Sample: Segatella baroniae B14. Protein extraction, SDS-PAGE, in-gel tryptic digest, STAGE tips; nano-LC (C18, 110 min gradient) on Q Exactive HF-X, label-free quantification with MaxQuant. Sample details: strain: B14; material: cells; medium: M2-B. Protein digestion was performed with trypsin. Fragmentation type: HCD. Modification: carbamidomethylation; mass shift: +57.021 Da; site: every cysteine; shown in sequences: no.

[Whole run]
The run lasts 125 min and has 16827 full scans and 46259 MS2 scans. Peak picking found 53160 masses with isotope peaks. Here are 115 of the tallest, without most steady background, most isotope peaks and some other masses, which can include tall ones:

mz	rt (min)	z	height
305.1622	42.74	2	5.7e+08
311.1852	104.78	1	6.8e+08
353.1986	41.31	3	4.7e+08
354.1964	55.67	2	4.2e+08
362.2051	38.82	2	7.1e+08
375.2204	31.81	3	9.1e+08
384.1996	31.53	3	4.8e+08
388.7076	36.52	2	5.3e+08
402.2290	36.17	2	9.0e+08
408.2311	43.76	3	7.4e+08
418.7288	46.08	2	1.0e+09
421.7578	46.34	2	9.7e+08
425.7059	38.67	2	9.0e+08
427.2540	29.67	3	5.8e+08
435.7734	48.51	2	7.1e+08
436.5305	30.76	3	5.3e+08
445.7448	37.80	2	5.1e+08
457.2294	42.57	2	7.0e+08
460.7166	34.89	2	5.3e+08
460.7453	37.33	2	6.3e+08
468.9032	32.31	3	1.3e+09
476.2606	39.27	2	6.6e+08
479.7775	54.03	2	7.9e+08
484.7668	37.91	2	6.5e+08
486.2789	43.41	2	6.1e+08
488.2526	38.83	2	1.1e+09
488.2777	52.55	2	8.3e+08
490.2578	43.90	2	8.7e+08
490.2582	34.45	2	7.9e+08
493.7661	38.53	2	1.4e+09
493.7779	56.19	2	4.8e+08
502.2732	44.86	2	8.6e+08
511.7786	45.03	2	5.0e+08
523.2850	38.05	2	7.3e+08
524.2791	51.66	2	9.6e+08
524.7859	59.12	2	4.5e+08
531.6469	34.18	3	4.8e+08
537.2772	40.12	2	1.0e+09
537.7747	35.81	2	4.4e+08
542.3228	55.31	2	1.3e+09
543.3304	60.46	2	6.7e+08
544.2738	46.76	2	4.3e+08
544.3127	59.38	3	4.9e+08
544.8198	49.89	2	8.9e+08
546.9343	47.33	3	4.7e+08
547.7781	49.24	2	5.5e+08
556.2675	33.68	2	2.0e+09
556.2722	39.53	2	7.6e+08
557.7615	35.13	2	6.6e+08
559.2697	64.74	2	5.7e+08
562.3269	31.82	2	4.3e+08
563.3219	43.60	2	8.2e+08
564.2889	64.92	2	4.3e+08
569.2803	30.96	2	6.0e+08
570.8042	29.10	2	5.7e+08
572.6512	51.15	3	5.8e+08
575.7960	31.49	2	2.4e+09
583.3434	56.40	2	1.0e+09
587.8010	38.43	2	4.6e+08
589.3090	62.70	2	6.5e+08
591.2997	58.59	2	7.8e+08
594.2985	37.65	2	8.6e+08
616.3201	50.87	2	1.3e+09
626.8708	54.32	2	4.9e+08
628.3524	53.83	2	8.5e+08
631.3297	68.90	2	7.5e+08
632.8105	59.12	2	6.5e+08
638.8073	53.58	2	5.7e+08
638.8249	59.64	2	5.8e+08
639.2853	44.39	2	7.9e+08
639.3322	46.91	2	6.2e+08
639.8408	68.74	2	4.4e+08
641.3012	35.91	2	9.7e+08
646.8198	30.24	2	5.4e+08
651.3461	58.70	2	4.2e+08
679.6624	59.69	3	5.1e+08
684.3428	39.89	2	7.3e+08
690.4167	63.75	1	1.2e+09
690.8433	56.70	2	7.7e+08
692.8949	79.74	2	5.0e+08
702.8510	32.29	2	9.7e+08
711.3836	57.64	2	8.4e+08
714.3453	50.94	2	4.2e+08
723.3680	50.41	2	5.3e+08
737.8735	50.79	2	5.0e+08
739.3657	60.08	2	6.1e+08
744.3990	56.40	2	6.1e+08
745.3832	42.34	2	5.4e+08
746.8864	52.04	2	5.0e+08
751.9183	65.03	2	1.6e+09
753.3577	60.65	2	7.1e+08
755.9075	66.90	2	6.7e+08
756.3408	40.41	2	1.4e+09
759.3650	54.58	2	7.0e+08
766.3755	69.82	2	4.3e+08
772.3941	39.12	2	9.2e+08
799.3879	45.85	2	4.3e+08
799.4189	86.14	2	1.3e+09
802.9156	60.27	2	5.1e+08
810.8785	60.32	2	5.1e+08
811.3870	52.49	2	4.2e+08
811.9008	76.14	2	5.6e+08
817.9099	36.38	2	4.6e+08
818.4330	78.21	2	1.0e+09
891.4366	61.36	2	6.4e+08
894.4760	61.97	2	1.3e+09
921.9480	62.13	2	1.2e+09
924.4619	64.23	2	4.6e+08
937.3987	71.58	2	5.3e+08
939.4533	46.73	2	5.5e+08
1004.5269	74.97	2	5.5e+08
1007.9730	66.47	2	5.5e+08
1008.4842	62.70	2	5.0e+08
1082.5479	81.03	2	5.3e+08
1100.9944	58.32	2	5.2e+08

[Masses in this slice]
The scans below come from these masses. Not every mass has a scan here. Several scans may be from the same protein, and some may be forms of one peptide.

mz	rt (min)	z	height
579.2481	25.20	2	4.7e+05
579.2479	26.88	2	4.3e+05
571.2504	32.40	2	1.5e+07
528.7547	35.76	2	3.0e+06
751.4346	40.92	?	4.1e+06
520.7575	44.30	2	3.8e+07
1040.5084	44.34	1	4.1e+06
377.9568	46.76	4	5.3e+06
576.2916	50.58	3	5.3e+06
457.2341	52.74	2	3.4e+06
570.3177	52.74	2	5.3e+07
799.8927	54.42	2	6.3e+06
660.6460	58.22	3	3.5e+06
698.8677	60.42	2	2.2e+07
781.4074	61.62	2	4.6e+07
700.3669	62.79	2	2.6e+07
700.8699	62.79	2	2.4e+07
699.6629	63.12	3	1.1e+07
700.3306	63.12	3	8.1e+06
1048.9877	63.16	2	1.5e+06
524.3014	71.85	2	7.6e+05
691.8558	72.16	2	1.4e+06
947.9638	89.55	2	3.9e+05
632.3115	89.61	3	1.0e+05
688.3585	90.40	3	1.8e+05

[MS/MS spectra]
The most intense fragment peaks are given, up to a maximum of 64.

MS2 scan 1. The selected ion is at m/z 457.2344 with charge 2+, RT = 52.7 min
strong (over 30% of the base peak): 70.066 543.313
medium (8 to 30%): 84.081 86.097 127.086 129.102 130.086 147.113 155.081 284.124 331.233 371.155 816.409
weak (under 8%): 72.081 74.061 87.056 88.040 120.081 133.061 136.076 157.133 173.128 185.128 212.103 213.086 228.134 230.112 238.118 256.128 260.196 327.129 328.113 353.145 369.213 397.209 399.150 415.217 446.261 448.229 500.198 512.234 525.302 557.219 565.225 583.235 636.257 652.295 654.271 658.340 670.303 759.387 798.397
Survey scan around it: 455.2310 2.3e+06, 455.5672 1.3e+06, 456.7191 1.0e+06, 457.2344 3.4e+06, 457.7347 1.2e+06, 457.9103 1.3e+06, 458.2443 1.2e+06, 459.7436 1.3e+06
Interpretation: PGTDPDALK
ID confidence: 99%
Protein: Peptidase family M49 (PBR_0117, D8DXT4, Segatella baroniae)
Peak assignments:
| m/z | ion |
|---|---|
| 70.07 | Imm-P |
| 74.06 | Imm-T |
| 84.08 | Imm-K-NH3 |
| 86.10 | Imm-L/I |
| 88.04 | Imm-D |
| 127.09 | a2 |
| 129.10 | y1-H2O |
| 130.09 | y1-NH3 |
| 147.11 | y1 |
| 155.08 | b2 |
| 157.13 | internal AL-CO |
| 185.13 | internal AL |
| 213.09 | internal DP |
| 228.13 | a3 |
| 238.12 | b3-H2O |
| 256.13 | b3 |
| 260.20 | y2 |
| 284.12 | internal PDA |
| 328.11 | internal DPD |
| 331.23 | y3 |
| 353.15 | b4-H2O |
| 371.16 | b4 |
| 397.21 | internal PDAL |
| 399.15 | internal DPDA |
| 446.26 | y4 |
| 448.23 | prec-H2O^2 |
| 525.30 | y5-H2O |
| 543.31 | y5 |
| 565.23 | b6-H2O |
| 583.24 | b6 |
| 636.26 | b7-H2O |
| 654.27 | b7 |
| 658.34 | y6 |
| 759.39 | y7 |
| 798.40 | y8-H2O |
| 816.41 | y8 |

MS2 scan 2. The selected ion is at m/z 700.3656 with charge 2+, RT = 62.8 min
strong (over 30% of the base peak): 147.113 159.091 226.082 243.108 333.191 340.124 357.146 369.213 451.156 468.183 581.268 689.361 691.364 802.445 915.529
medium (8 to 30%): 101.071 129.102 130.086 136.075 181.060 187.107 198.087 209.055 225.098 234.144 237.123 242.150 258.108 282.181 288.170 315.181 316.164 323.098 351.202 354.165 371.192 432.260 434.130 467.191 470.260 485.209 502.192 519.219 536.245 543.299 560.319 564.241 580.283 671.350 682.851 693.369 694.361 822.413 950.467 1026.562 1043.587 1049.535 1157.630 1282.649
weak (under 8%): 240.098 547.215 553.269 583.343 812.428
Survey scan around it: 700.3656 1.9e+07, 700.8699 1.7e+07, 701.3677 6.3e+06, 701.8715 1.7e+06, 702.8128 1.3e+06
Interpretation: QNNQLIEQVWK
ID confidence: 90%
Protein: Peptidase family M49 (PBR_0117, D8DXT4, Segatella baroniae)
Peak assignments:
| m/z | ion |
|---|---|
| 101.07 | a1 |
| 129.10 | y1-H2O |
| 130.09 | y1-NH3 |
| 147.11 | y1 |
| 159.09 | Imm-W |
| 225.10 | b2-H2O |
| 226.08 | b2-NH3 |
| 240.10 | internal EQ-H2O |
| 242.15 | internal QL |
| 243.11 | b2 |
| 258.11 | internal EQ |
| 315.18 | y2-H2O |
| 316.16 | y2-NH3 |
| 333.19 | y2 |
| 340.12 | b3-NH3 |
| 371.19 | internal IEQ |
| 432.26 | y3 |
| 468.18 | b4-NH3 |
| 470.26 | internal IEQV |
| 485.21 | b4 |
| 560.32 | y4 |
| 580.28 | b5-H2O |
| 581.27 | b5-NH3 |
| 671.35 | y5-H2O |
| 689.36 | y5 |
| 691.36 | prec-H2O^2 |
| 693.37 | b6-H2O |
| 802.45 | y6 |
| 822.41 | b7-H2O |
| 915.53 | y7 |
| 950.47 | b8-H2O |
| 1026.56 | y8-NH3 |
| 1043.59 | y8 |
| 1049.54 | b9-H2O |
| 1157.63 | y9 |

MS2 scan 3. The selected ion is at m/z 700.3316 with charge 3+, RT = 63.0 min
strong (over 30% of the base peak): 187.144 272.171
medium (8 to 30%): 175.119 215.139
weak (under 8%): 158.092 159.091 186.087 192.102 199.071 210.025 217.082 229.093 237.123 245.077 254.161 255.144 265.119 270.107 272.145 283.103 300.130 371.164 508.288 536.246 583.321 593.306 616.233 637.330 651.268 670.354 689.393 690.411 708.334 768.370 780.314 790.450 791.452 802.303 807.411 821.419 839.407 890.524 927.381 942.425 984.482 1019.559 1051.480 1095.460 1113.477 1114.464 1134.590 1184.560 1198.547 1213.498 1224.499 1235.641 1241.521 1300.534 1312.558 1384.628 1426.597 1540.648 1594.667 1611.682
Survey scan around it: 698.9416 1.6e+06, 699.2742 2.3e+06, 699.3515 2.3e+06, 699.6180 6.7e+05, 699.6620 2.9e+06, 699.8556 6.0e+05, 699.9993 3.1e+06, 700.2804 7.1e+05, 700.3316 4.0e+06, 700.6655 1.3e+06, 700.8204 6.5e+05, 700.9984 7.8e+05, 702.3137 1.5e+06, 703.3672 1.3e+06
Interpretation: TIANNAQWFEDHSPVDPR via the M+2 peak
ID confidence: 75%
Other candidates: TIANN[+0.9840]AQWFEDHSPVDPR via the M+1 peak (10%); TIAN[+0.9840]NAQWFEDHSPVDPR via the M+1 peak (10%)
Protein: Peptidase family M49 (PBR_0117, D8DXT4, Segatella baroniae)
Peak assignments, assuming the first:
| m/z | ion |
|---|---|
| 158.09 | y1-NH3 |
| 159.09 | Imm-W |
| 175.12 | y1 |
| 186.09 | internal AN |
| 187.14 | a2 |
| 215.14 | b2 |
| 217.08 | internal ED-CO |
| 229.09 | internal NN |
| 245.08 | internal ED |
| 254.16 | y2-H2O |
| 255.14 | y2-NH3 |
| 272.17 | y2 |
| 300.13 | internal ANN |
| 583.32 | y5 |
| 670.35 | y6 |
| 807.41 | y7 |
| 1051.48 | y9 |
| 1198.55 | y10 |
| 1384.63 | y11 |

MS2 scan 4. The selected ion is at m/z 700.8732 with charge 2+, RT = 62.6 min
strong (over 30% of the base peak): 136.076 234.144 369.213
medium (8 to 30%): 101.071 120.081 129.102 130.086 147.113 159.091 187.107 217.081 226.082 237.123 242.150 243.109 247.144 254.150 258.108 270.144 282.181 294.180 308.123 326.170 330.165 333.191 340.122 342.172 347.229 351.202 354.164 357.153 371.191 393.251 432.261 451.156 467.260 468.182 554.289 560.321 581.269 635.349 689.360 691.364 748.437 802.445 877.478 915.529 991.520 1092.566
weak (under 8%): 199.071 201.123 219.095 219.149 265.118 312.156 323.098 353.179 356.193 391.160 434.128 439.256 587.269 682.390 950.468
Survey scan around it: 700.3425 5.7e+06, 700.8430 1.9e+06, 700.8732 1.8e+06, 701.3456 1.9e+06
Interpretation: QNNQLIEQVWK via the M+1 peak
ID confidence: 99%
Protein: Peptidase family M49 (PBR_0117, D8DXT4, Segatella baroniae)
Peak assignments:
| m/z | ion |
|---|---|
| 101.07 | a1 |
| 129.10 | y1-H2O |
| 130.09 | y1-NH3 |
| 147.11 | y1 |
| 159.09 | Imm-W |
| 226.08 | b2-NH3 |
| 243.11 | b2 |
| 333.19 | y2 |
| 340.12 | b3-NH3 |
| 353.18 | internal IEQ-H2O |
| 356.19 | internal NQL |
| 357.15 | b3 |
| 371.19 | internal IEQ |
| 432.26 | y3 |
| 468.18 | b4-NH3 |
| 560.32 | y4 |
| 581.27 | b5-NH3 |
| 689.36 | y5 |
| 691.36 | prec-H2O^2 |
| 802.45 | y6 |
| 915.53 | y7 |
| 950.47 | b8-H2O |

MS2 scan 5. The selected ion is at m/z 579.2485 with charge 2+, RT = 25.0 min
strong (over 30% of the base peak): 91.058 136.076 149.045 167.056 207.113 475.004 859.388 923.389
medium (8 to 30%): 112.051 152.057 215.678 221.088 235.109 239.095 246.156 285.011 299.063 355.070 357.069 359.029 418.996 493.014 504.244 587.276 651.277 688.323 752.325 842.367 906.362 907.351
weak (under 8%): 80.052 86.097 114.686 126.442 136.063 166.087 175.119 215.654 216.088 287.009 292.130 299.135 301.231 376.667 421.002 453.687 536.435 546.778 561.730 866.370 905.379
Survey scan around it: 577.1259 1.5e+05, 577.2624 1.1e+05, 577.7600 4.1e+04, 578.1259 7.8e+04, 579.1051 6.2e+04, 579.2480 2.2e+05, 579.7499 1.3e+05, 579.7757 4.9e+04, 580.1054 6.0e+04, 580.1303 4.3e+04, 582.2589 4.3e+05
Interpretation: AYGNTM[+15.9949]EEAR
ID confidence: 99%
Protein: Peptidase family M49 (PBR_0117, D8DXT4, Segatella baroniae)
Peak assignments:
| m/z | ion |
|---|---|
| 136.08 | Imm-Y |
| 175.12 | y1 |
| 207.11 | a2 |
| 235.11 | b2 |
| 246.16 | y2 |
| 292.13 | b3 |
| 376.67 | y6^2 |
| 453.69 | y8-NH3^2 |
| 504.24 | y4 |
| 587.28 | y5-CH4SO |
| 651.28 | y5 |
| 688.32 | y6-CH4SO |
| 752.33 | y6 |
| 859.39 | y8-CH4SO |
| 866.37 | y7 |
| 905.38 | y8-H2O |
| 906.36 | y8-NH3 |
| 923.39 | y8 |

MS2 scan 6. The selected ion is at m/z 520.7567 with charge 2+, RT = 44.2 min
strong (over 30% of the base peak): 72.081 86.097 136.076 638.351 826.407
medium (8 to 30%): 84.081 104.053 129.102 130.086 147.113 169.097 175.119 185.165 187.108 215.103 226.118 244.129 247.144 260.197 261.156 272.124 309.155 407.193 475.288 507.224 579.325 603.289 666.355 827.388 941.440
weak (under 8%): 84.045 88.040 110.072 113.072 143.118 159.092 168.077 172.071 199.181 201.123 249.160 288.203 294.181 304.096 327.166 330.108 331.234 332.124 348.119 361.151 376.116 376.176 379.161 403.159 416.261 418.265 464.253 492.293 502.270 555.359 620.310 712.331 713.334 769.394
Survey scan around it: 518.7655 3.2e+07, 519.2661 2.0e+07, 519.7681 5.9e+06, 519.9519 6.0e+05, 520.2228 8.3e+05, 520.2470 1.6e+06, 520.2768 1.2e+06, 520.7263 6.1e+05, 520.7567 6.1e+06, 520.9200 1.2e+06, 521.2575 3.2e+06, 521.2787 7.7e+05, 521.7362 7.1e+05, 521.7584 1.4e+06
Interpretation: VDGMYGSAIK
ID confidence: 99%
Protein: Peptidase family M49 (PBR_0117, D8DXT4, Segatella baroniae)
Peak assignments:
| m/z | ion |
|---|---|
| 72.08 | Imm-V |
| 84.08 | Imm-K-NH3 |
| 86.10 | Imm-L/I |
| 88.04 | Imm-D |
| 104.05 | Imm-M |
| 129.10 | y1-H2O |
| 130.09 | y1-NH3 |
| 136.08 | Imm-Y |
| 147.11 | y1 |
| 187.11 | a2 |
| 215.10 | b2 |
| 244.13 | a3 |
| 260.20 | y2 |
| 272.12 | b3 |
| 304.10 | internal DGM |
| 331.23 | y3 |
| 379.16 | internal YGSA |
| 418.27 | y4 |
| 475.29 | y5 |
| 638.35 | y6 |
| 769.39 | y7 |
| 826.41 | y8 |
| 941.44 | y9 |

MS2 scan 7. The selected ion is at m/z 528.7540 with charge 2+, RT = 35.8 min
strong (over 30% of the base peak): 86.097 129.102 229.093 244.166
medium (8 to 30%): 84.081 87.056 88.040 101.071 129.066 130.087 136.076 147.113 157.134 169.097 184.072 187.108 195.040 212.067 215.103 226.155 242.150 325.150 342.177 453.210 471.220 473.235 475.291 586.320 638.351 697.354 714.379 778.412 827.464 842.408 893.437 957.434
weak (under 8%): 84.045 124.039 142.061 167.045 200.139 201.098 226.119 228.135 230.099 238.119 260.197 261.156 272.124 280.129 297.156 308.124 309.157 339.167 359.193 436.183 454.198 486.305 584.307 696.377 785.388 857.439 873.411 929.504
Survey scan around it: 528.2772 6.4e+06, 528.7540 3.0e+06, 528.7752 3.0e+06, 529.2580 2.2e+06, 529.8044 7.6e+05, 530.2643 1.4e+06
Relative to scan 6, the neutral mass is about 15.99 Da heavier. Recurring here: scan 6's b2, b3, y1, y2, y5 and y6. Shifted by that mass: that scan's y7 to 785.39, y8 to 842.41, y9 to 957.43.
Interpretation: VDGM[+15.9949]YGSAIK
ID confidence: 99%
Protein: Peptidase family M49 (PBR_0117, D8DXT4, Segatella baroniae)
Peak assignments:
| m/z | ion |
|---|---|
| 84.08 | Imm-K-NH3 |
| 86.10 | Imm-L/I |
| 88.04 | Imm-D |
| 129.10 | y1-H2O |
| 130.09 | y1-NH3 |
| 136.08 | Imm-Y |
| 147.11 | y1 |
| 187.11 | a2 |
| 215.10 | b2 |
| 260.20 | y2 |
| 272.12 | b3 |
| 308.12 | internal YGS |
| 475.29 | y5 |
| 638.35 | y6 |
| 778.41 | y8-CH4SO |
| 785.39 | y7 |
| 842.41 | y8 |
| 893.44 | y9-CH4SO |
| 957.43 | y9 |
Probably co-isolated: NNIQLNDPK/2 at m/z 528.28, with b2 229.09, y2 244.17, b3 342.18, y3 359.19, y4 473.24, y5 586.32, y6 714.38, y7 827.46

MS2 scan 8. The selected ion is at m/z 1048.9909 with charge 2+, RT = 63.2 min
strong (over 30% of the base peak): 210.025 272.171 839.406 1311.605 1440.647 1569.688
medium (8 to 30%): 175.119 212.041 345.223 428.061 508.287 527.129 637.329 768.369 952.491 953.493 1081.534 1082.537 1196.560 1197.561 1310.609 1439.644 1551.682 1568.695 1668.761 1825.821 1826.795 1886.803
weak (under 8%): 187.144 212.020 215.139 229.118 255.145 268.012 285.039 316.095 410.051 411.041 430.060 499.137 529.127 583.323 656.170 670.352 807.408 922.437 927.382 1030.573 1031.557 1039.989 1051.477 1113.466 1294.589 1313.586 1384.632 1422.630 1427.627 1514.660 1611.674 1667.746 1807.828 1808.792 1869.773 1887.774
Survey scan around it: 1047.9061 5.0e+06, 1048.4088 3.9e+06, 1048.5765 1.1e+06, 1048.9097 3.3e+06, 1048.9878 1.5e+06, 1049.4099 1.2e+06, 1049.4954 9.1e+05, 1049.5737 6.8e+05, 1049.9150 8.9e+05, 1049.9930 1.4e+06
Interpretation: TIANNAQWFEDHSPVDPR
ID confidence: 99%
Protein: Peptidase family M49 (PBR_0117, D8DXT4, Segatella baroniae)
Peak assignments:
| m/z | ion |
|---|---|
| 175.12 | y1 |
| 187.14 | a2 |
| 215.14 | b2 |
| 255.15 | y2-NH3 |
| 272.17 | y2 |
| 583.32 | y5 |
| 670.35 | y6 |
| 807.41 | y7 |
| 922.44 | y8 |
| 1039.99 | prec-H2O^2 |
| 1051.48 | y9 |
| 1384.63 | y11 |
| 1427.63 | b12 |
| 1514.66 | b13 |
| 1808.79 | b16-NH3 |
| 1825.82 | b16 |

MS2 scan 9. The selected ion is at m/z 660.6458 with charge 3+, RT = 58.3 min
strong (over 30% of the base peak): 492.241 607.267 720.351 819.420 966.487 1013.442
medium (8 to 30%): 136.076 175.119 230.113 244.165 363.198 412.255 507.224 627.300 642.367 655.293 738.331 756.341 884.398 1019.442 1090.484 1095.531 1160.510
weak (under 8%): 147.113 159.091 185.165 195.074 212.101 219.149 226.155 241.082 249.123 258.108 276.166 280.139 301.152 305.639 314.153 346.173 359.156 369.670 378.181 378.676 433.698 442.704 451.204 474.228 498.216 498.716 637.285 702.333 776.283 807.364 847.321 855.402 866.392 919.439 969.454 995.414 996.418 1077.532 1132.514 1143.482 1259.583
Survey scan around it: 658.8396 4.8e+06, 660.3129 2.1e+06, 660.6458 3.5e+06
Interpretation: AAHGNGFTQEFVIDESTR via the M+1 peak
ID confidence: 99%
Protein: Peptidase family M49 (PBR_0117, D8DXT4, Segatella baroniae)
Peak assignments:
| m/z | ion |
|---|---|
| 175.12 | y1 |
| 212.10 | internal TQ-H2O |
| 230.11 | internal TQ |
| 249.12 | internal FT |
| 258.11 | internal QE |
| 276.17 | y2 |
| 280.14 | b3 |
| 346.17 | y3-NH3 |
| 359.16 | internal TQE |
| 363.20 | y3 |
| 369.67 | b8-H2O^2 |
| 378.68 | b8^2 |
| 433.70 | b9-H2O^2 |
| 442.70 | b9^2 |
| 451.20 | b5 |
| 474.23 | y4-H2O |
| 492.24 | y4 |
| 498.22 | b10-H2O^2 |
| 498.72 | b10-NH3^2 |
| 507.22 | b10^2 |
| 607.27 | y5 |
| 627.30 | a7 |
| 637.29 | b7-H2O |
| 655.29 | b7 |
| 720.35 | y6 |
| 738.33 | b8-H2O |
| 756.34 | b8 |
| 819.42 | y7 |
| 866.39 | b9-H2O |
| 884.40 | b9 |
| 966.49 | y8 |
| 996.42 | b10-NH3 |
| 1013.44 | b10 |
| 1095.53 | y9 |
| 1132.51 | a11 |
| 1143.48 | b11-NH3 |
| 1160.51 | b11 |
| 1259.58 | b12 |

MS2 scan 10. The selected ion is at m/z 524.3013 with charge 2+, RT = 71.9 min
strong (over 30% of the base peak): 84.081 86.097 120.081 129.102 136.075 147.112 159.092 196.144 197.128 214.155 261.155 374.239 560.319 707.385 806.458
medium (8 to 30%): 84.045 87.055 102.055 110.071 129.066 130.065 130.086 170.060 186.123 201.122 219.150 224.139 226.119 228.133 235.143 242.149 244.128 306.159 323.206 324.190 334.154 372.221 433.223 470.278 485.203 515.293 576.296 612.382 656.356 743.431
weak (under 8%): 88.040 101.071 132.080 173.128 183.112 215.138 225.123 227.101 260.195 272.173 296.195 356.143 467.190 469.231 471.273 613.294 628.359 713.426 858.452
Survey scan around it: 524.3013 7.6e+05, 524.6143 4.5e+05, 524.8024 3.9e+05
Interpretation: QIVFWLNK
ID confidence: 99%
Protein: Peptidase family M49 (PBR_0117, D8DXT4, Segatella baroniae)
Peak assignments:
| m/z | ion |
|---|---|
| 84.05 | Imm-Q-NH3 |
| 84.08 | Imm-K-NH3 |
| 86.10 | Imm-L/I |
| 87.06 | Imm-N |
| 101.07 | a1 |
| 120.08 | Imm-F |
| 129.10 | y1-H2O |
| 130.09 | y1-NH3 |
| 147.11 | y1 |
| 159.09 | Imm-W |
| 214.16 | a2 |
| 224.14 | b2-H2O |
| 225.12 | b2-NH3 |
| 228.13 | internal LN |
| 242.15 | b2 |
| 244.13 | y2-NH3 |
| 261.16 | y2 |
| 306.16 | internal FW-CO |
| 323.21 | b3-H2O |
| 324.19 | b3-NH3 |
| 334.15 | internal FW |
| 374.24 | y3 |
| 433.22 | internal VFW |
| 470.28 | b4-H2O |
| 515.29 | prec-H2O^2 |
| 560.32 | y4 |
| 656.36 | b5-H2O |
| 707.39 | y5 |
| 806.46 | y6 |

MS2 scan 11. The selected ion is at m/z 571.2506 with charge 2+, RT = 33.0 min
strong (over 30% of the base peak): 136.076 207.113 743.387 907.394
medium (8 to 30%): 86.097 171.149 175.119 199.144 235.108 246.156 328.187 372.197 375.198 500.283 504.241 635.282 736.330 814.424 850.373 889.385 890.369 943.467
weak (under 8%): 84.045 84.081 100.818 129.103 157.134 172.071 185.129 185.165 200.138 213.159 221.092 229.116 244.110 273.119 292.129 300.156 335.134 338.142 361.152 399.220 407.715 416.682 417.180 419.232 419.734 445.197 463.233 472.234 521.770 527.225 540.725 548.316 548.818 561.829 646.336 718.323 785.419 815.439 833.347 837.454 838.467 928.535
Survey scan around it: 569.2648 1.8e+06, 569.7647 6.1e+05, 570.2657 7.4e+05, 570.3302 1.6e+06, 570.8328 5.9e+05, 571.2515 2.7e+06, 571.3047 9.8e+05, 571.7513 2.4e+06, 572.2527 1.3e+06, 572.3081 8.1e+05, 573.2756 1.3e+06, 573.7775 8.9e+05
Relative to scan 5, this peptide measures about 16.00 Da lighter. The peaks in common include scan 5's b2, b3, y1, y2 and y4. Moved by the same mass: scan 5's y5 to 635.28, y6 to 736.33, y7 to 850.37, y8 to 907.39.
Interpretation: AYGNTMEEAR
ID confidence: 99%
Protein: Peptidase family M49 (PBR_0117, D8DXT4, Segatella baroniae)
Peak assignments:
| m/z | ion |
|---|---|
| 84.05 | Imm-E-H2O |
| 136.08 | Imm-Y |
| 172.07 | internal GN |
| 175.12 | y1 |
| 207.11 | a2 |
| 221.09 | internal YG |
| 235.11 | b2 |
| 246.16 | y2 |
| 273.12 | internal GNT |
| 292.13 | b3 |
| 335.13 | internal YGN |
| 375.20 | y3 |
| 416.68 | y7-H2O^2 |
| 417.18 | y7-NH3^2 |
| 445.20 | y8-H2O^2 |
| 504.24 | y4 |
| 527.23 | y9-NH3^2 |
| 635.28 | y5 |
| 718.32 | y6-H2O |
| 736.33 | y6 |
| 833.35 | y7-NH3 |
| 850.37 | y7 |
| 889.39 | y8-H2O |
| 890.37 | y8-NH3 |
| 907.39 | y8 |

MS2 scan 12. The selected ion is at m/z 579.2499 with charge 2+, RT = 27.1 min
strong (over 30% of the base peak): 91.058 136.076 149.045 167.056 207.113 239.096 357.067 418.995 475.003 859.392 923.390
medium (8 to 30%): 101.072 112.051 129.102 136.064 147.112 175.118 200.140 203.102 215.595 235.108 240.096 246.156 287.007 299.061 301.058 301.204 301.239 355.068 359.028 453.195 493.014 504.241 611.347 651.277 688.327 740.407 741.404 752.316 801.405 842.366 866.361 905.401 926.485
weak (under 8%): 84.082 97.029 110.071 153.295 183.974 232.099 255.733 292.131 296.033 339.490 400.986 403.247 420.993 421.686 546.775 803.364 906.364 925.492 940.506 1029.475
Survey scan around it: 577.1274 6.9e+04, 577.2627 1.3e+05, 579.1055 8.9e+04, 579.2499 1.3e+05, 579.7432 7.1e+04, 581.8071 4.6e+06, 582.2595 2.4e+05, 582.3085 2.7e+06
The same precursor as scan 5, but 2 min later. The peaks in common include scan 5's b3, y1, y2, y4, y5, y6, y7 and y8.
Interpretation: AYGNTM[+15.9949]EEAR
ID confidence: 99%
Protein: Peptidase family M49 (PBR_0117, D8DXT4, Segatella baroniae)
Peak assignments:
| m/z | ion |
|---|---|
| 136.08 | Imm-Y |
| 175.12 | y1 |
| 207.11 | a2 |
| 235.11 | b2 |
| 246.16 | y2 |
| 292.13 | b3 |
| 453.20 | y8-H2O^2 |
| 504.24 | y4 |
| 651.28 | y5 |
| 688.33 | y6-CH4SO |
| 752.32 | y6 |
| 859.39 | y8-CH4SO |
| 866.36 | y7 |
| 906.36 | y8-NH3 |
| 923.39 | y8 |

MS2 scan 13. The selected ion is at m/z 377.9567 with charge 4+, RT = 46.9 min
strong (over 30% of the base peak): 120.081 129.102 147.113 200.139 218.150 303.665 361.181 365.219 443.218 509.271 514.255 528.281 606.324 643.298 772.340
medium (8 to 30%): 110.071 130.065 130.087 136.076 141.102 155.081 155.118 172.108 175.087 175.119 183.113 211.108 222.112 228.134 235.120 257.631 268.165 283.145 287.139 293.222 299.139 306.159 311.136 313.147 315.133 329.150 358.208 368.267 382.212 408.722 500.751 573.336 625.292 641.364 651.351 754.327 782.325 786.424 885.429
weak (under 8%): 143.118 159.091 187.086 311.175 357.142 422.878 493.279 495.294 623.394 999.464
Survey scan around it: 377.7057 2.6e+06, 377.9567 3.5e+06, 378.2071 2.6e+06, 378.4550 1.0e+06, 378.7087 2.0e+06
Interpretation: IKPGLNIEEAHMR via the M+1 peak
ID confidence: 99%
Protein: Peptidase family M49 (PBR_0117, D8DXT4, Segatella baroniae)
Peak assignments:
| m/z | ion |
|---|---|
| 110.07 | Imm-H |
| 175.12 | y1 |
| 222.11 | y3^2 |
| 257.63 | y4^2 |
| 268.17 | internal PGL |
| 306.16 | y2 |
| 313.15 | y5-H2O^2 |
| 422.88 | y11^3 |
| 443.22 | y3 |
| 495.29 | internal PGLNI |
| 514.26 | y4 |
| 625.29 | y5-H2O |
| 643.30 | y5 |
| 754.33 | y6-H2O |
| 772.34 | y6 |
| 885.43 | y7 |
| 999.46 | y8 |

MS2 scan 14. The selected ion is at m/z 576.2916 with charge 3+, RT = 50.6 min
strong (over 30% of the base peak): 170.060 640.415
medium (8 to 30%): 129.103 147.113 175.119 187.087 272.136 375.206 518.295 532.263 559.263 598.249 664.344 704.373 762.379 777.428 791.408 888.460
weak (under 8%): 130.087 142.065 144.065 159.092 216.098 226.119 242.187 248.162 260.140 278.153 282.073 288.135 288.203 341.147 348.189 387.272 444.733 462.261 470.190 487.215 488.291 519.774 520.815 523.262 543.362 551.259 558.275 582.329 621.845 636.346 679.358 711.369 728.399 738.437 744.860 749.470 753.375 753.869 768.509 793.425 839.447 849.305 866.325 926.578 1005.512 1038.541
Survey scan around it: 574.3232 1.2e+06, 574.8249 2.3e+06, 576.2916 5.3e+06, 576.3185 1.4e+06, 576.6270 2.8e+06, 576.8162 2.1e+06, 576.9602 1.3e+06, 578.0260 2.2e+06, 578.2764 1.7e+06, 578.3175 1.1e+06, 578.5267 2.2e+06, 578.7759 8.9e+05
Interpretation: KLPQDEQPSWGLNSK
ID confidence: 90%
Protein: Peptidase family M49 (PBR_0117, D8DXT4, Segatella baroniae)
Peak assignments:
| m/z | ion |
|---|---|
| 129.10 | y1-H2O |
| 130.09 | y1-NH3 |
| 147.11 | y1 |
| 159.09 | Imm-W |
| 242.19 | b2 |
| 348.19 | y3 |
| 444.73 | y8^2 |
| 518.30 | y5 |
| 582.33 | b5 |
| 704.37 | y6 |
| 711.37 | b6 |
| 791.41 | y7 |
| 888.46 | y8 |
| 1005.51 | b9-H2O |

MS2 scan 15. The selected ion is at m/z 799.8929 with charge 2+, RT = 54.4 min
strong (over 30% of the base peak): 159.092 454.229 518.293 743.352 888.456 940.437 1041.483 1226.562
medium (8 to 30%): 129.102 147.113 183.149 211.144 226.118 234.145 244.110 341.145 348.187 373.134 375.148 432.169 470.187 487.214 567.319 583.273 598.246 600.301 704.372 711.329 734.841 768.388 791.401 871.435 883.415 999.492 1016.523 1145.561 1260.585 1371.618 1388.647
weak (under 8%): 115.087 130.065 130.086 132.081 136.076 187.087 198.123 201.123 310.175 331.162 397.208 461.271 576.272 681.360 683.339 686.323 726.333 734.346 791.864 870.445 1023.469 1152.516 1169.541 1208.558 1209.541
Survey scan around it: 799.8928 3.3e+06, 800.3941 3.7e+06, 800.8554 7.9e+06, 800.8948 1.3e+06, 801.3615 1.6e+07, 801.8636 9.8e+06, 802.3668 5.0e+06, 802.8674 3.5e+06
Relative to scan 14, this peptide measures about 128.08 Da lighter. The peaks in common include that scan's y1, y3, y5, y6, y7 and y8. Moved by the same mass: scan 14's b6 to 583.27 (b5 here).
Interpretation: LPQDEQPSWGLNSK
ID confidence: 99%
Protein: Peptidase family M49 (PBR_0117, D8DXT4, Segatella baroniae)
Peak assignments:
| m/z | ion |
|---|---|
| 129.10 | y1-H2O |
| 130.09 | y1-NH3 |
| 147.11 | y1 |
| 159.09 | Imm-W |
| 183.15 | a2 |
| 198.12 | internal PQ-CO |
| 211.14 | b2 |
| 226.12 | internal PQ |
| 234.15 | y2 |
| 244.11 | internal WG |
| 331.16 | y3-NH3 |
| 341.15 | internal PQD |
| 348.19 | y3 |
| 373.13 | internal QDE |
| 454.23 | b4 |
| 461.27 | y4 |
| 470.19 | internal PQDE |
| 518.29 | y5 |
| 583.27 | b5 |
| 598.25 | internal PQDEQ |
| 683.34 | a6 |
| 704.37 | y6 |
| 711.33 | b6 |
| 734.35 | y13-H2O^2 |
| 734.84 | y13-NH3^2 |
| 743.35 | y13^2 |
| 791.40 | y7 |
| 870.45 | y8-H2O |
| 871.44 | y8-NH3 |
| 888.46 | y8 |
| 999.49 | y9-NH3 |
| 1016.52 | y9 |
| 1145.56 | y10 |
| 1260.59 | y11 |
| 1371.62 | y12-NH3 |
| 1388.65 | y12 |

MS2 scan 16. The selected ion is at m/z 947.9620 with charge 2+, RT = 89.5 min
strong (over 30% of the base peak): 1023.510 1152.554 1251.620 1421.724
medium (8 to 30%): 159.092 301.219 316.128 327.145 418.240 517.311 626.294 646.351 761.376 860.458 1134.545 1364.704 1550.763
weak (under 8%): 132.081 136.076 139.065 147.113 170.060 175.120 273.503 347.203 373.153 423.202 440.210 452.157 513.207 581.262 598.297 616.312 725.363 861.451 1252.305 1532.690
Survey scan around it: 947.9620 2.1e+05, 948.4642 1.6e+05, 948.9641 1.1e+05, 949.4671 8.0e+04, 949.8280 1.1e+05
Interpretation: GTWEGIVEYVDEVATAR
ID confidence: 99%
Protein: Peptidase family M49 (PBR_0117, D8DXT4, Segatella baroniae)
Peak assignments:
| m/z | ion |
|---|---|
| 136.08 | Imm-Y |
| 159.09 | Imm-W |
| 175.12 | y1 |
| 316.13 | internal WE |
| 327.15 | b3-H2O |
| 347.20 | y3 |
| 373.15 | internal WEG |
| 418.24 | y4 |
| 513.21 | b5-H2O |
| 517.31 | y5 |
| 626.29 | b6-H2O |
| 646.35 | y6 |
| 725.36 | b7-H2O |
| 761.38 | y7 |
| 1023.51 | y9 |
| 1134.55 | b10 |
| 1152.55 | y10 |
| 1251.62 | y11 |
| 1364.70 | y12 |
| 1421.72 | y13 |
| 1550.76 | y14 |

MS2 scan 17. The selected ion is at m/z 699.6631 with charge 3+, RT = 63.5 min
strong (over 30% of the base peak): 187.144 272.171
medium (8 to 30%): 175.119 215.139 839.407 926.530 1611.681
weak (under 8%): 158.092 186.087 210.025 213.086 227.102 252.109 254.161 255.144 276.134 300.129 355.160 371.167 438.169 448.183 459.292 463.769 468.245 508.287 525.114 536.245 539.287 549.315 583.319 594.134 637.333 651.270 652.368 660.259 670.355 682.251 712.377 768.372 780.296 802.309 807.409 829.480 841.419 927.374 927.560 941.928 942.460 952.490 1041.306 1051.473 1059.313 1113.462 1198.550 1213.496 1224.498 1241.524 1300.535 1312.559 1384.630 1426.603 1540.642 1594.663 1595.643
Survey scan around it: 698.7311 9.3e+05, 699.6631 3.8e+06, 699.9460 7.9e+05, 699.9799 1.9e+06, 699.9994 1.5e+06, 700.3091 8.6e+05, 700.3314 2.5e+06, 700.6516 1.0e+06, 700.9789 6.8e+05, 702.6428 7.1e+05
Same neutral mass as scan 8, at another charge and at about the same time. Recurring here: that scan's b2, y1, y2, y5, y6, y7, y9 and y11.
Interpretation: TIANNAQWFEDHSPVDPR
ID confidence: 99%
Protein: Peptidase family M49 (PBR_0117, D8DXT4, Segatella baroniae)
Peak assignments:
| m/z | ion |
|---|---|
| 158.09 | y1-NH3 |
| 175.12 | y1 |
| 186.09 | internal AN |
| 187.14 | a2 |
| 213.09 | internal DP |
| 215.14 | b2 |
| 254.16 | y2-H2O |
| 255.14 | y2-NH3 |
| 272.17 | y2 |
| 300.13 | internal ANN |
| 371.17 | internal ANNA |
| 583.32 | y5 |
| 670.36 | y6 |
| 807.41 | y7 |
| 941.93 | y16^2 |
| 1051.47 | y9 |
| 1198.55 | y10 |
| 1384.63 | y11 |

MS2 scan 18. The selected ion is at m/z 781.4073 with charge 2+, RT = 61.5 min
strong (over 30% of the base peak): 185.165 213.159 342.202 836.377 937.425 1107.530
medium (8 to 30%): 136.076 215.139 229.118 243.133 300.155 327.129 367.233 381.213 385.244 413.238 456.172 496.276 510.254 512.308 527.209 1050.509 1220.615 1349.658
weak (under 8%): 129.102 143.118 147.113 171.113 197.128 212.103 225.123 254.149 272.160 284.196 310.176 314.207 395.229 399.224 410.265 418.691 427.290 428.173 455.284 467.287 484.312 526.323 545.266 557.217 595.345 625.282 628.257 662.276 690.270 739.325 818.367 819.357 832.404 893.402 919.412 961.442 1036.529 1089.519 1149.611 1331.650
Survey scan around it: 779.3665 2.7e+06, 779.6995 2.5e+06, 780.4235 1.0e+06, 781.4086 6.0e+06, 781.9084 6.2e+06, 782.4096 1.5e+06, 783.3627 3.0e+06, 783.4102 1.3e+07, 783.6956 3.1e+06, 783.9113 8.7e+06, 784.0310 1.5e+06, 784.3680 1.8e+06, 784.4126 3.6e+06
Interpretation: LVELGLTPNDEAYK
ID confidence: 99%
Protein: Peptidase family M49 (PBR_0117, D8DXT4, Segatella baroniae)
Peak assignments:
| m/z | ion |
|---|---|
| 129.10 | y1-H2O |
| 136.08 | Imm-Y |
| 143.12 | internal LG-CO |
| 147.11 | y1 |
| 171.11 | internal LG |
| 185.17 | a2 |
| 197.13 | internal LT-H2O |
| 212.10 | internal PN |
| 213.16 | b2 |
| 215.14 | internal LT |
| 225.12 | internal EL-H2O |
| 229.12 | internal VE |
| 243.13 | internal EL |
| 254.15 | internal GLT-H2O |
| 272.16 | internal GLT |
| 284.20 | internal LGL |
| 300.16 | internal ELG |
| 310.18 | y2 |
| 314.21 | a3 |
| 327.13 | internal PND |
| 342.20 | b3 |
| 381.21 | y3 |
| 385.24 | internal LGLT |
| 399.22 | internal VELG |
| 413.24 | internal ELGL |
| 418.69 | y7^2 |
| 427.29 | a4 |
| 455.28 | b4 |
| 456.17 | internal PNDE |
| 484.31 | a5 |
| 510.25 | y4 |
| 512.31 | b5 |
| 527.21 | internal PNDEA |
| 545.27 | y10-H2O^2 |
| 625.28 | y5 |
| 690.27 | internal PNDEAY |
| 739.33 | y6 |
| 818.37 | y7-H2O |
| 819.36 | y7-NH3 |
| 836.38 | y7 |
| 919.41 | y8-H2O |
| 937.43 | y8 |
| 1050.51 | y9 |
| 1089.52 | y10-H2O |
| 1107.53 | y10 |
| 1220.62 | y11 |
| 1331.65 | y12-H2O |
| 1349.66 | y12 |

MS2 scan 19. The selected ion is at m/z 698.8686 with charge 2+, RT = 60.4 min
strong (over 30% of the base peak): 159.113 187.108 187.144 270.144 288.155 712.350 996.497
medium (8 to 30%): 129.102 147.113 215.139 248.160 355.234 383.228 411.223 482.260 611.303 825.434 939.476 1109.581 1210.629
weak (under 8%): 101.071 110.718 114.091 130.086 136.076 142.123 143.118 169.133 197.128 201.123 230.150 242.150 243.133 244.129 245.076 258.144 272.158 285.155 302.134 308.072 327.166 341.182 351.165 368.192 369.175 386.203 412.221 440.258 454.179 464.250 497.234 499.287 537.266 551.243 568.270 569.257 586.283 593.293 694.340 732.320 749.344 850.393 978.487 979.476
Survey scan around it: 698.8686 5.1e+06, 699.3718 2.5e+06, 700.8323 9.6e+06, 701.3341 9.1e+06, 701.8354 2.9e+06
Interpretation: SVTIGNLTEAYTK
ID confidence: 99%
Protein: Peptidase family M49 (PBR_0117, D8DXT4, Segatella baroniae)
Peak assignments:
| m/z | ion |
|---|---|
| 129.10 | y1-H2O |
| 130.09 | y1-NH3 |
| 136.08 | Imm-Y |
| 147.11 | y1 |
| 159.11 | a2 |
| 187.11 | b2 |
| 187.14 | internal TI-CO |
| 197.13 | internal TI-H2O |
| 201.12 | internal VT |
| 215.14 | internal TI |
| 230.15 | y2-H2O |
| 248.16 | y2 |
| 270.14 | b3-H2O |
| 272.16 | internal TIG |
| 285.16 | internal IGN |
| 288.16 | b3 |
| 302.13 | internal TEA |
| 383.23 | b4-H2O |
| 386.20 | internal TIGN |
| 411.22 | y3 |
| 464.25 | y4-H2O |
| 482.26 | y4 |
| 593.29 | y5-H2O |
| 611.30 | y5 |
| 694.34 | y6-H2O |
| 712.35 | y6 |
| 825.43 | y7 |
| 939.48 | y8 |
| 978.49 | y9-H2O |
| 979.48 | y9-NH3 |
| 996.50 | y9 |
| 1109.58 | y10 |
| 1210.63 | y11 |

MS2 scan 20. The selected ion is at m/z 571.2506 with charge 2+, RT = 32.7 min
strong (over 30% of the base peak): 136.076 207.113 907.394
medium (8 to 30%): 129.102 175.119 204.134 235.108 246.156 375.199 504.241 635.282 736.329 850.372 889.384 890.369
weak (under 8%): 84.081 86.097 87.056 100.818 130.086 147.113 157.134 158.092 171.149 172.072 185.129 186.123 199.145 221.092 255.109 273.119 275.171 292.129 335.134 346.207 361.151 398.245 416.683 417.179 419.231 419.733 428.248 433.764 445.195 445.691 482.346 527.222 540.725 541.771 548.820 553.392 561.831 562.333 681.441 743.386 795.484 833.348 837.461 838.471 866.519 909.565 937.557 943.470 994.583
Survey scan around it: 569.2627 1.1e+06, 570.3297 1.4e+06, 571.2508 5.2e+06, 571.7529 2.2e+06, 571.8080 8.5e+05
Same precursor as scan 11 and at about the same time. Recurring here: that scan's y1, y2, y3, y4, y5, y6, y7 and y8.
Interpretation: AYGNTMEEAR
ID confidence: 99%
Protein: Peptidase family M49 (PBR_0117, D8DXT4, Segatella baroniae)
Peak assignments:
| m/z | ion |
|---|---|
| 87.06 | Imm-N |
| 136.08 | Imm-Y |
| 158.09 | y1-NH3 |
| 172.07 | internal GN |
| 175.12 | y1 |
| 207.11 | a2 |
| 221.09 | internal YG |
| 235.11 | b2 |
| 246.16 | y2 |
| 255.11 | internal GNT-H2O |
| 273.12 | internal GNT |
| 292.13 | b3 |
| 335.13 | internal YGN |
| 375.20 | y3 |
| 416.68 | y7-H2O^2 |
| 417.18 | y7-NH3^2 |
| 445.20 | y8-H2O^2 |
| 445.69 | y8-NH3^2 |
| 504.24 | y4 |
| 527.22 | y9-NH3^2 |
| 635.28 | y5 |
| 736.33 | y6 |
| 833.35 | y7-NH3 |
| 850.37 | y7 |
| 889.38 | y8-H2O |
| 890.37 | y8-NH3 |
| 907.39 | y8 |

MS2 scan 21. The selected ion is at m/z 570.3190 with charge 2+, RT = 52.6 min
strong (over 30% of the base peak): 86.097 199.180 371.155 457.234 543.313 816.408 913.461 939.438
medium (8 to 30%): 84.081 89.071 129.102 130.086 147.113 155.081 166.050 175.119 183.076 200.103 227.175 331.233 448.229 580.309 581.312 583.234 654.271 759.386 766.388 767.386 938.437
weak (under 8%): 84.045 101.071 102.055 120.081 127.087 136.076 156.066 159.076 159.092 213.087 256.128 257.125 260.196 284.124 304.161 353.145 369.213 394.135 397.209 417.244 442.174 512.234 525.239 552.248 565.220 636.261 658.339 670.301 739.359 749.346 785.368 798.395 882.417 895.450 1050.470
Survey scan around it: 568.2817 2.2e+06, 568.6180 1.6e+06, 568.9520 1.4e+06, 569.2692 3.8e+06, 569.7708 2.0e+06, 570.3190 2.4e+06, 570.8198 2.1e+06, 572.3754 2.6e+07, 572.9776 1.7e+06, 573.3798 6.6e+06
Relative to scan 1, the neutral mass is about 226.17 Da heavier. The two peak together, so the shorter may have broken off the longer in the ion source. Recurring here: scan 1's y1, y2, y3, y5, y6, y7 and y8.
Interpretation: LLPGTDPDALK
ID confidence: 99%
Protein: Peptidase family M49 (PBR_0117, D8DXT4, Segatella baroniae)
Peak assignments:
| m/z | ion |
|---|---|
| 84.08 | Imm-K-NH3 |
| 86.10 | Imm-L/I |
| 127.09 | internal PG-CO |
| 129.10 | y1-H2O |
| 130.09 | y1-NH3 |
| 147.11 | y1 |
| 155.08 | internal PG |
| 159.08 | internal GT |
| 199.18 | a2 |
| 213.09 | internal DP |
| 227.18 | b2 |
| 256.13 | internal PGT |
| 260.20 | y2 |
| 284.12 | internal PDA |
| 331.23 | y3 |
| 369.21 | internal LPGT |
| 371.16 | internal PGTD |
| 397.21 | internal PDAL |
| 448.23 | y9-H2O^2 |
| 457.23 | y9^2 |
| 543.31 | y5 |
| 583.23 | internal PGTDPD |
| 658.34 | y6 |
| 759.39 | y7 |
| 798.40 | y8-H2O |
| 816.41 | y8 |
| 895.45 | y9-H2O |
| 913.46 | y9 |
Probably co-isolated: AQGDWYIER/2 at m/z 569.27, with y1 175.12, b2 200.10, b3 257.13, y2 304.16, y3 417.24, y4 580.31, y5 766.39, y7 938.44

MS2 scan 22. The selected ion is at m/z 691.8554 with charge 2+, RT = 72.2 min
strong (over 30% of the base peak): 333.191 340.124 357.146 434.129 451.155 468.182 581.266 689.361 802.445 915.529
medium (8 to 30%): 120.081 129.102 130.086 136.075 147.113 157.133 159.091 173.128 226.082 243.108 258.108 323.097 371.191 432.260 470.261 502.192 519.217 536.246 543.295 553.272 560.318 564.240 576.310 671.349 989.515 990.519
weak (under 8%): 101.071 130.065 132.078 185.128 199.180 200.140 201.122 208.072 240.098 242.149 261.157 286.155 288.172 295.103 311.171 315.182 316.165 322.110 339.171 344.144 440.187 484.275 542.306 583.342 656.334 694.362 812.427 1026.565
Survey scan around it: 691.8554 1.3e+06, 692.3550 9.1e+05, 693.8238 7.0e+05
Relative to scan 2, this peptide measures about 17.02 Da lighter. Shared peaks include scan 2's y1, y2, y3, y4, y5, y6 and y7. Shifted by that mass: that scan's b2 to 226.08, b4 to 468.18.
Interpretation: [-17.0265]-QNNQLIEQVWK
ID confidence: 99%
Protein: Peptidase family M49 (PBR_0117, D8DXT4, Segatella baroniae)
Peak assignments:
| m/z | ion |
|---|---|
| 101.07 | Imm-Q |
| 129.10 | y1-H2O |
| 130.09 | y1-NH3 |
| 147.11 | y1 |
| 159.09 | Imm-W |
| 208.07 | b2-H2O |
| 226.08 | b2 |
| 240.10 | internal EQ-H2O |
| 242.15 | internal QL |
| 243.11 | internal NQ |
| 258.11 | internal EQ |
| 286.16 | internal VW |
| 315.18 | y2-H2O |
| 316.17 | y2-NH3 |
| 322.11 | b3-H2O |
| 323.10 | b3-NH3 |
| 333.19 | y2 |
| 340.12 | b3 |
| 371.19 | internal IEQ |
| 432.26 | y3 |
| 440.19 | a4 |
| 451.16 | b4-NH3 |
| 468.18 | b4 |
| 470.26 | internal IEQV |
| 484.28 | internal QLIE |
| 542.31 | y4-H2O |
| 543.30 | y4-NH3 |
| 553.27 | a5 |
| 560.32 | y4 |
| 564.24 | b5-NH3 |
| 581.27 | b5 |
| 671.35 | y5-H2O |
| 689.36 | y5 |
| 802.45 | y6 |
| 915.53 | y7 |
| 1026.57 | y8-NH3 |

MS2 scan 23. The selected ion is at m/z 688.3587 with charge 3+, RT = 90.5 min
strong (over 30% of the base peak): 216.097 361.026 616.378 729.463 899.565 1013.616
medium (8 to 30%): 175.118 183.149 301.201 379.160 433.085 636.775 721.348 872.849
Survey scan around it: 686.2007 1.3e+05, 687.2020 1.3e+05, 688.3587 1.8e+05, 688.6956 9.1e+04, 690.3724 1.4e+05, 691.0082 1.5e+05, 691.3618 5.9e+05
Interpretation: SQYYTYLMNGLITQLVR
ID confidence: 90%
Protein: Peptidase family M49 (PBR_0117, D8DXT4, Segatella baroniae)
Peak assignments:
| m/z | ion |
|---|---|
| 175.12 | y1 |
| 216.10 | b2 |
| 379.16 | b3 |
| 616.38 | y5 |
| 729.46 | y6 |
| 899.57 | y8 |
| 1013.62 | y9 |

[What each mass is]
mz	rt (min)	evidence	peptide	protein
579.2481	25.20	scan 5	AYGNTM[+15.9949]EEAR	Peptidase family M49 (D8DXT4)
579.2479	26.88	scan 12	AYGNTM[+15.9949]EEAR	Peptidase family M49 (D8DXT4)
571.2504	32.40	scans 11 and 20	AYGNTMEEAR	Peptidase family M49 (D8DXT4)
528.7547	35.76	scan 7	VDGM[+15.9949]YGSAIK	Peptidase family M49 (D8DXT4)
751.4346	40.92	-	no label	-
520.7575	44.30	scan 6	VDGMYGSAIK	Peptidase family M49 (D8DXT4)
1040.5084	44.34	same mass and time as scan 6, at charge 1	VDGMYGSAIK	Peptidase family M49 (D8DXT4)
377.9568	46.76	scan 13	IKPGLNIEEAHMR via the M+1 peak	Peptidase family M49 (D8DXT4)
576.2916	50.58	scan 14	KLPQDEQPSWGLNSK	Peptidase family M49 (D8DXT4)
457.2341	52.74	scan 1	PGTDPDALK	Peptidase family M49 (D8DXT4)
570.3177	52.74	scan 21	LLPGTDPDALK	Peptidase family M49 (D8DXT4)
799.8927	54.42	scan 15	LPQDEQPSWGLNSK	Peptidase family M49 (D8DXT4)
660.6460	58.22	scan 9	AAHGNGFTQEFVIDESTR via the M+1 peak	Peptidase family M49 (D8DXT4)
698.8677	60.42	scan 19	SVTIGNLTEAYTK	Peptidase family M49 (D8DXT4)
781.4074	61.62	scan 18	LVELGLTPNDEAYK	Peptidase family M49 (D8DXT4)
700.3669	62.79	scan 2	QNNQLIEQVWK	Peptidase family M49 (D8DXT4)
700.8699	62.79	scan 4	QNNQLIEQVWK via the M+1 peak	Peptidase family M49 (D8DXT4)
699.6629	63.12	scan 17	TIANNAQWFEDHSPVDPR	Peptidase family M49 (D8DXT4)
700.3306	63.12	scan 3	TIANNAQWFEDHSPVDPR via the M+2 peak (uncertain)	Peptidase family M49 (D8DXT4)
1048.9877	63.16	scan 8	TIANNAQWFEDHSPVDPR	Peptidase family M49 (D8DXT4)
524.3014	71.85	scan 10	QIVFWLNK	Peptidase family M49 (D8DXT4)
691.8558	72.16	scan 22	[-17.0265]-QNNQLIEQVWK	Peptidase family M49 (D8DXT4)
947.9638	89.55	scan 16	GTWEGIVEYVDEVATAR	Peptidase family M49 (D8DXT4)
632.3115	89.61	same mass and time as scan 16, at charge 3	GTWEGIVEYVDEVATAR	Peptidase family M49 (D8DXT4)
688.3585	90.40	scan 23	SQYYTYLMNGLITQLVR	Peptidase family M49 (D8DXT4)

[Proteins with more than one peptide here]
- Scans 1, 2, 3, 4, 5, 6, 7, 8, 9, 10, 11, 12, 13, 14, 15, 16, 17, 18, 19, 20, 21, 22 and 23: 15 peptides of Peptidase family M49 (PBR_0117, D8DXT4, Segatella baroniae). These scans cover residues 193-207, 211-239, 301-317, 320-337, 384-414, 442-462 and 476-519 of its 652 residues.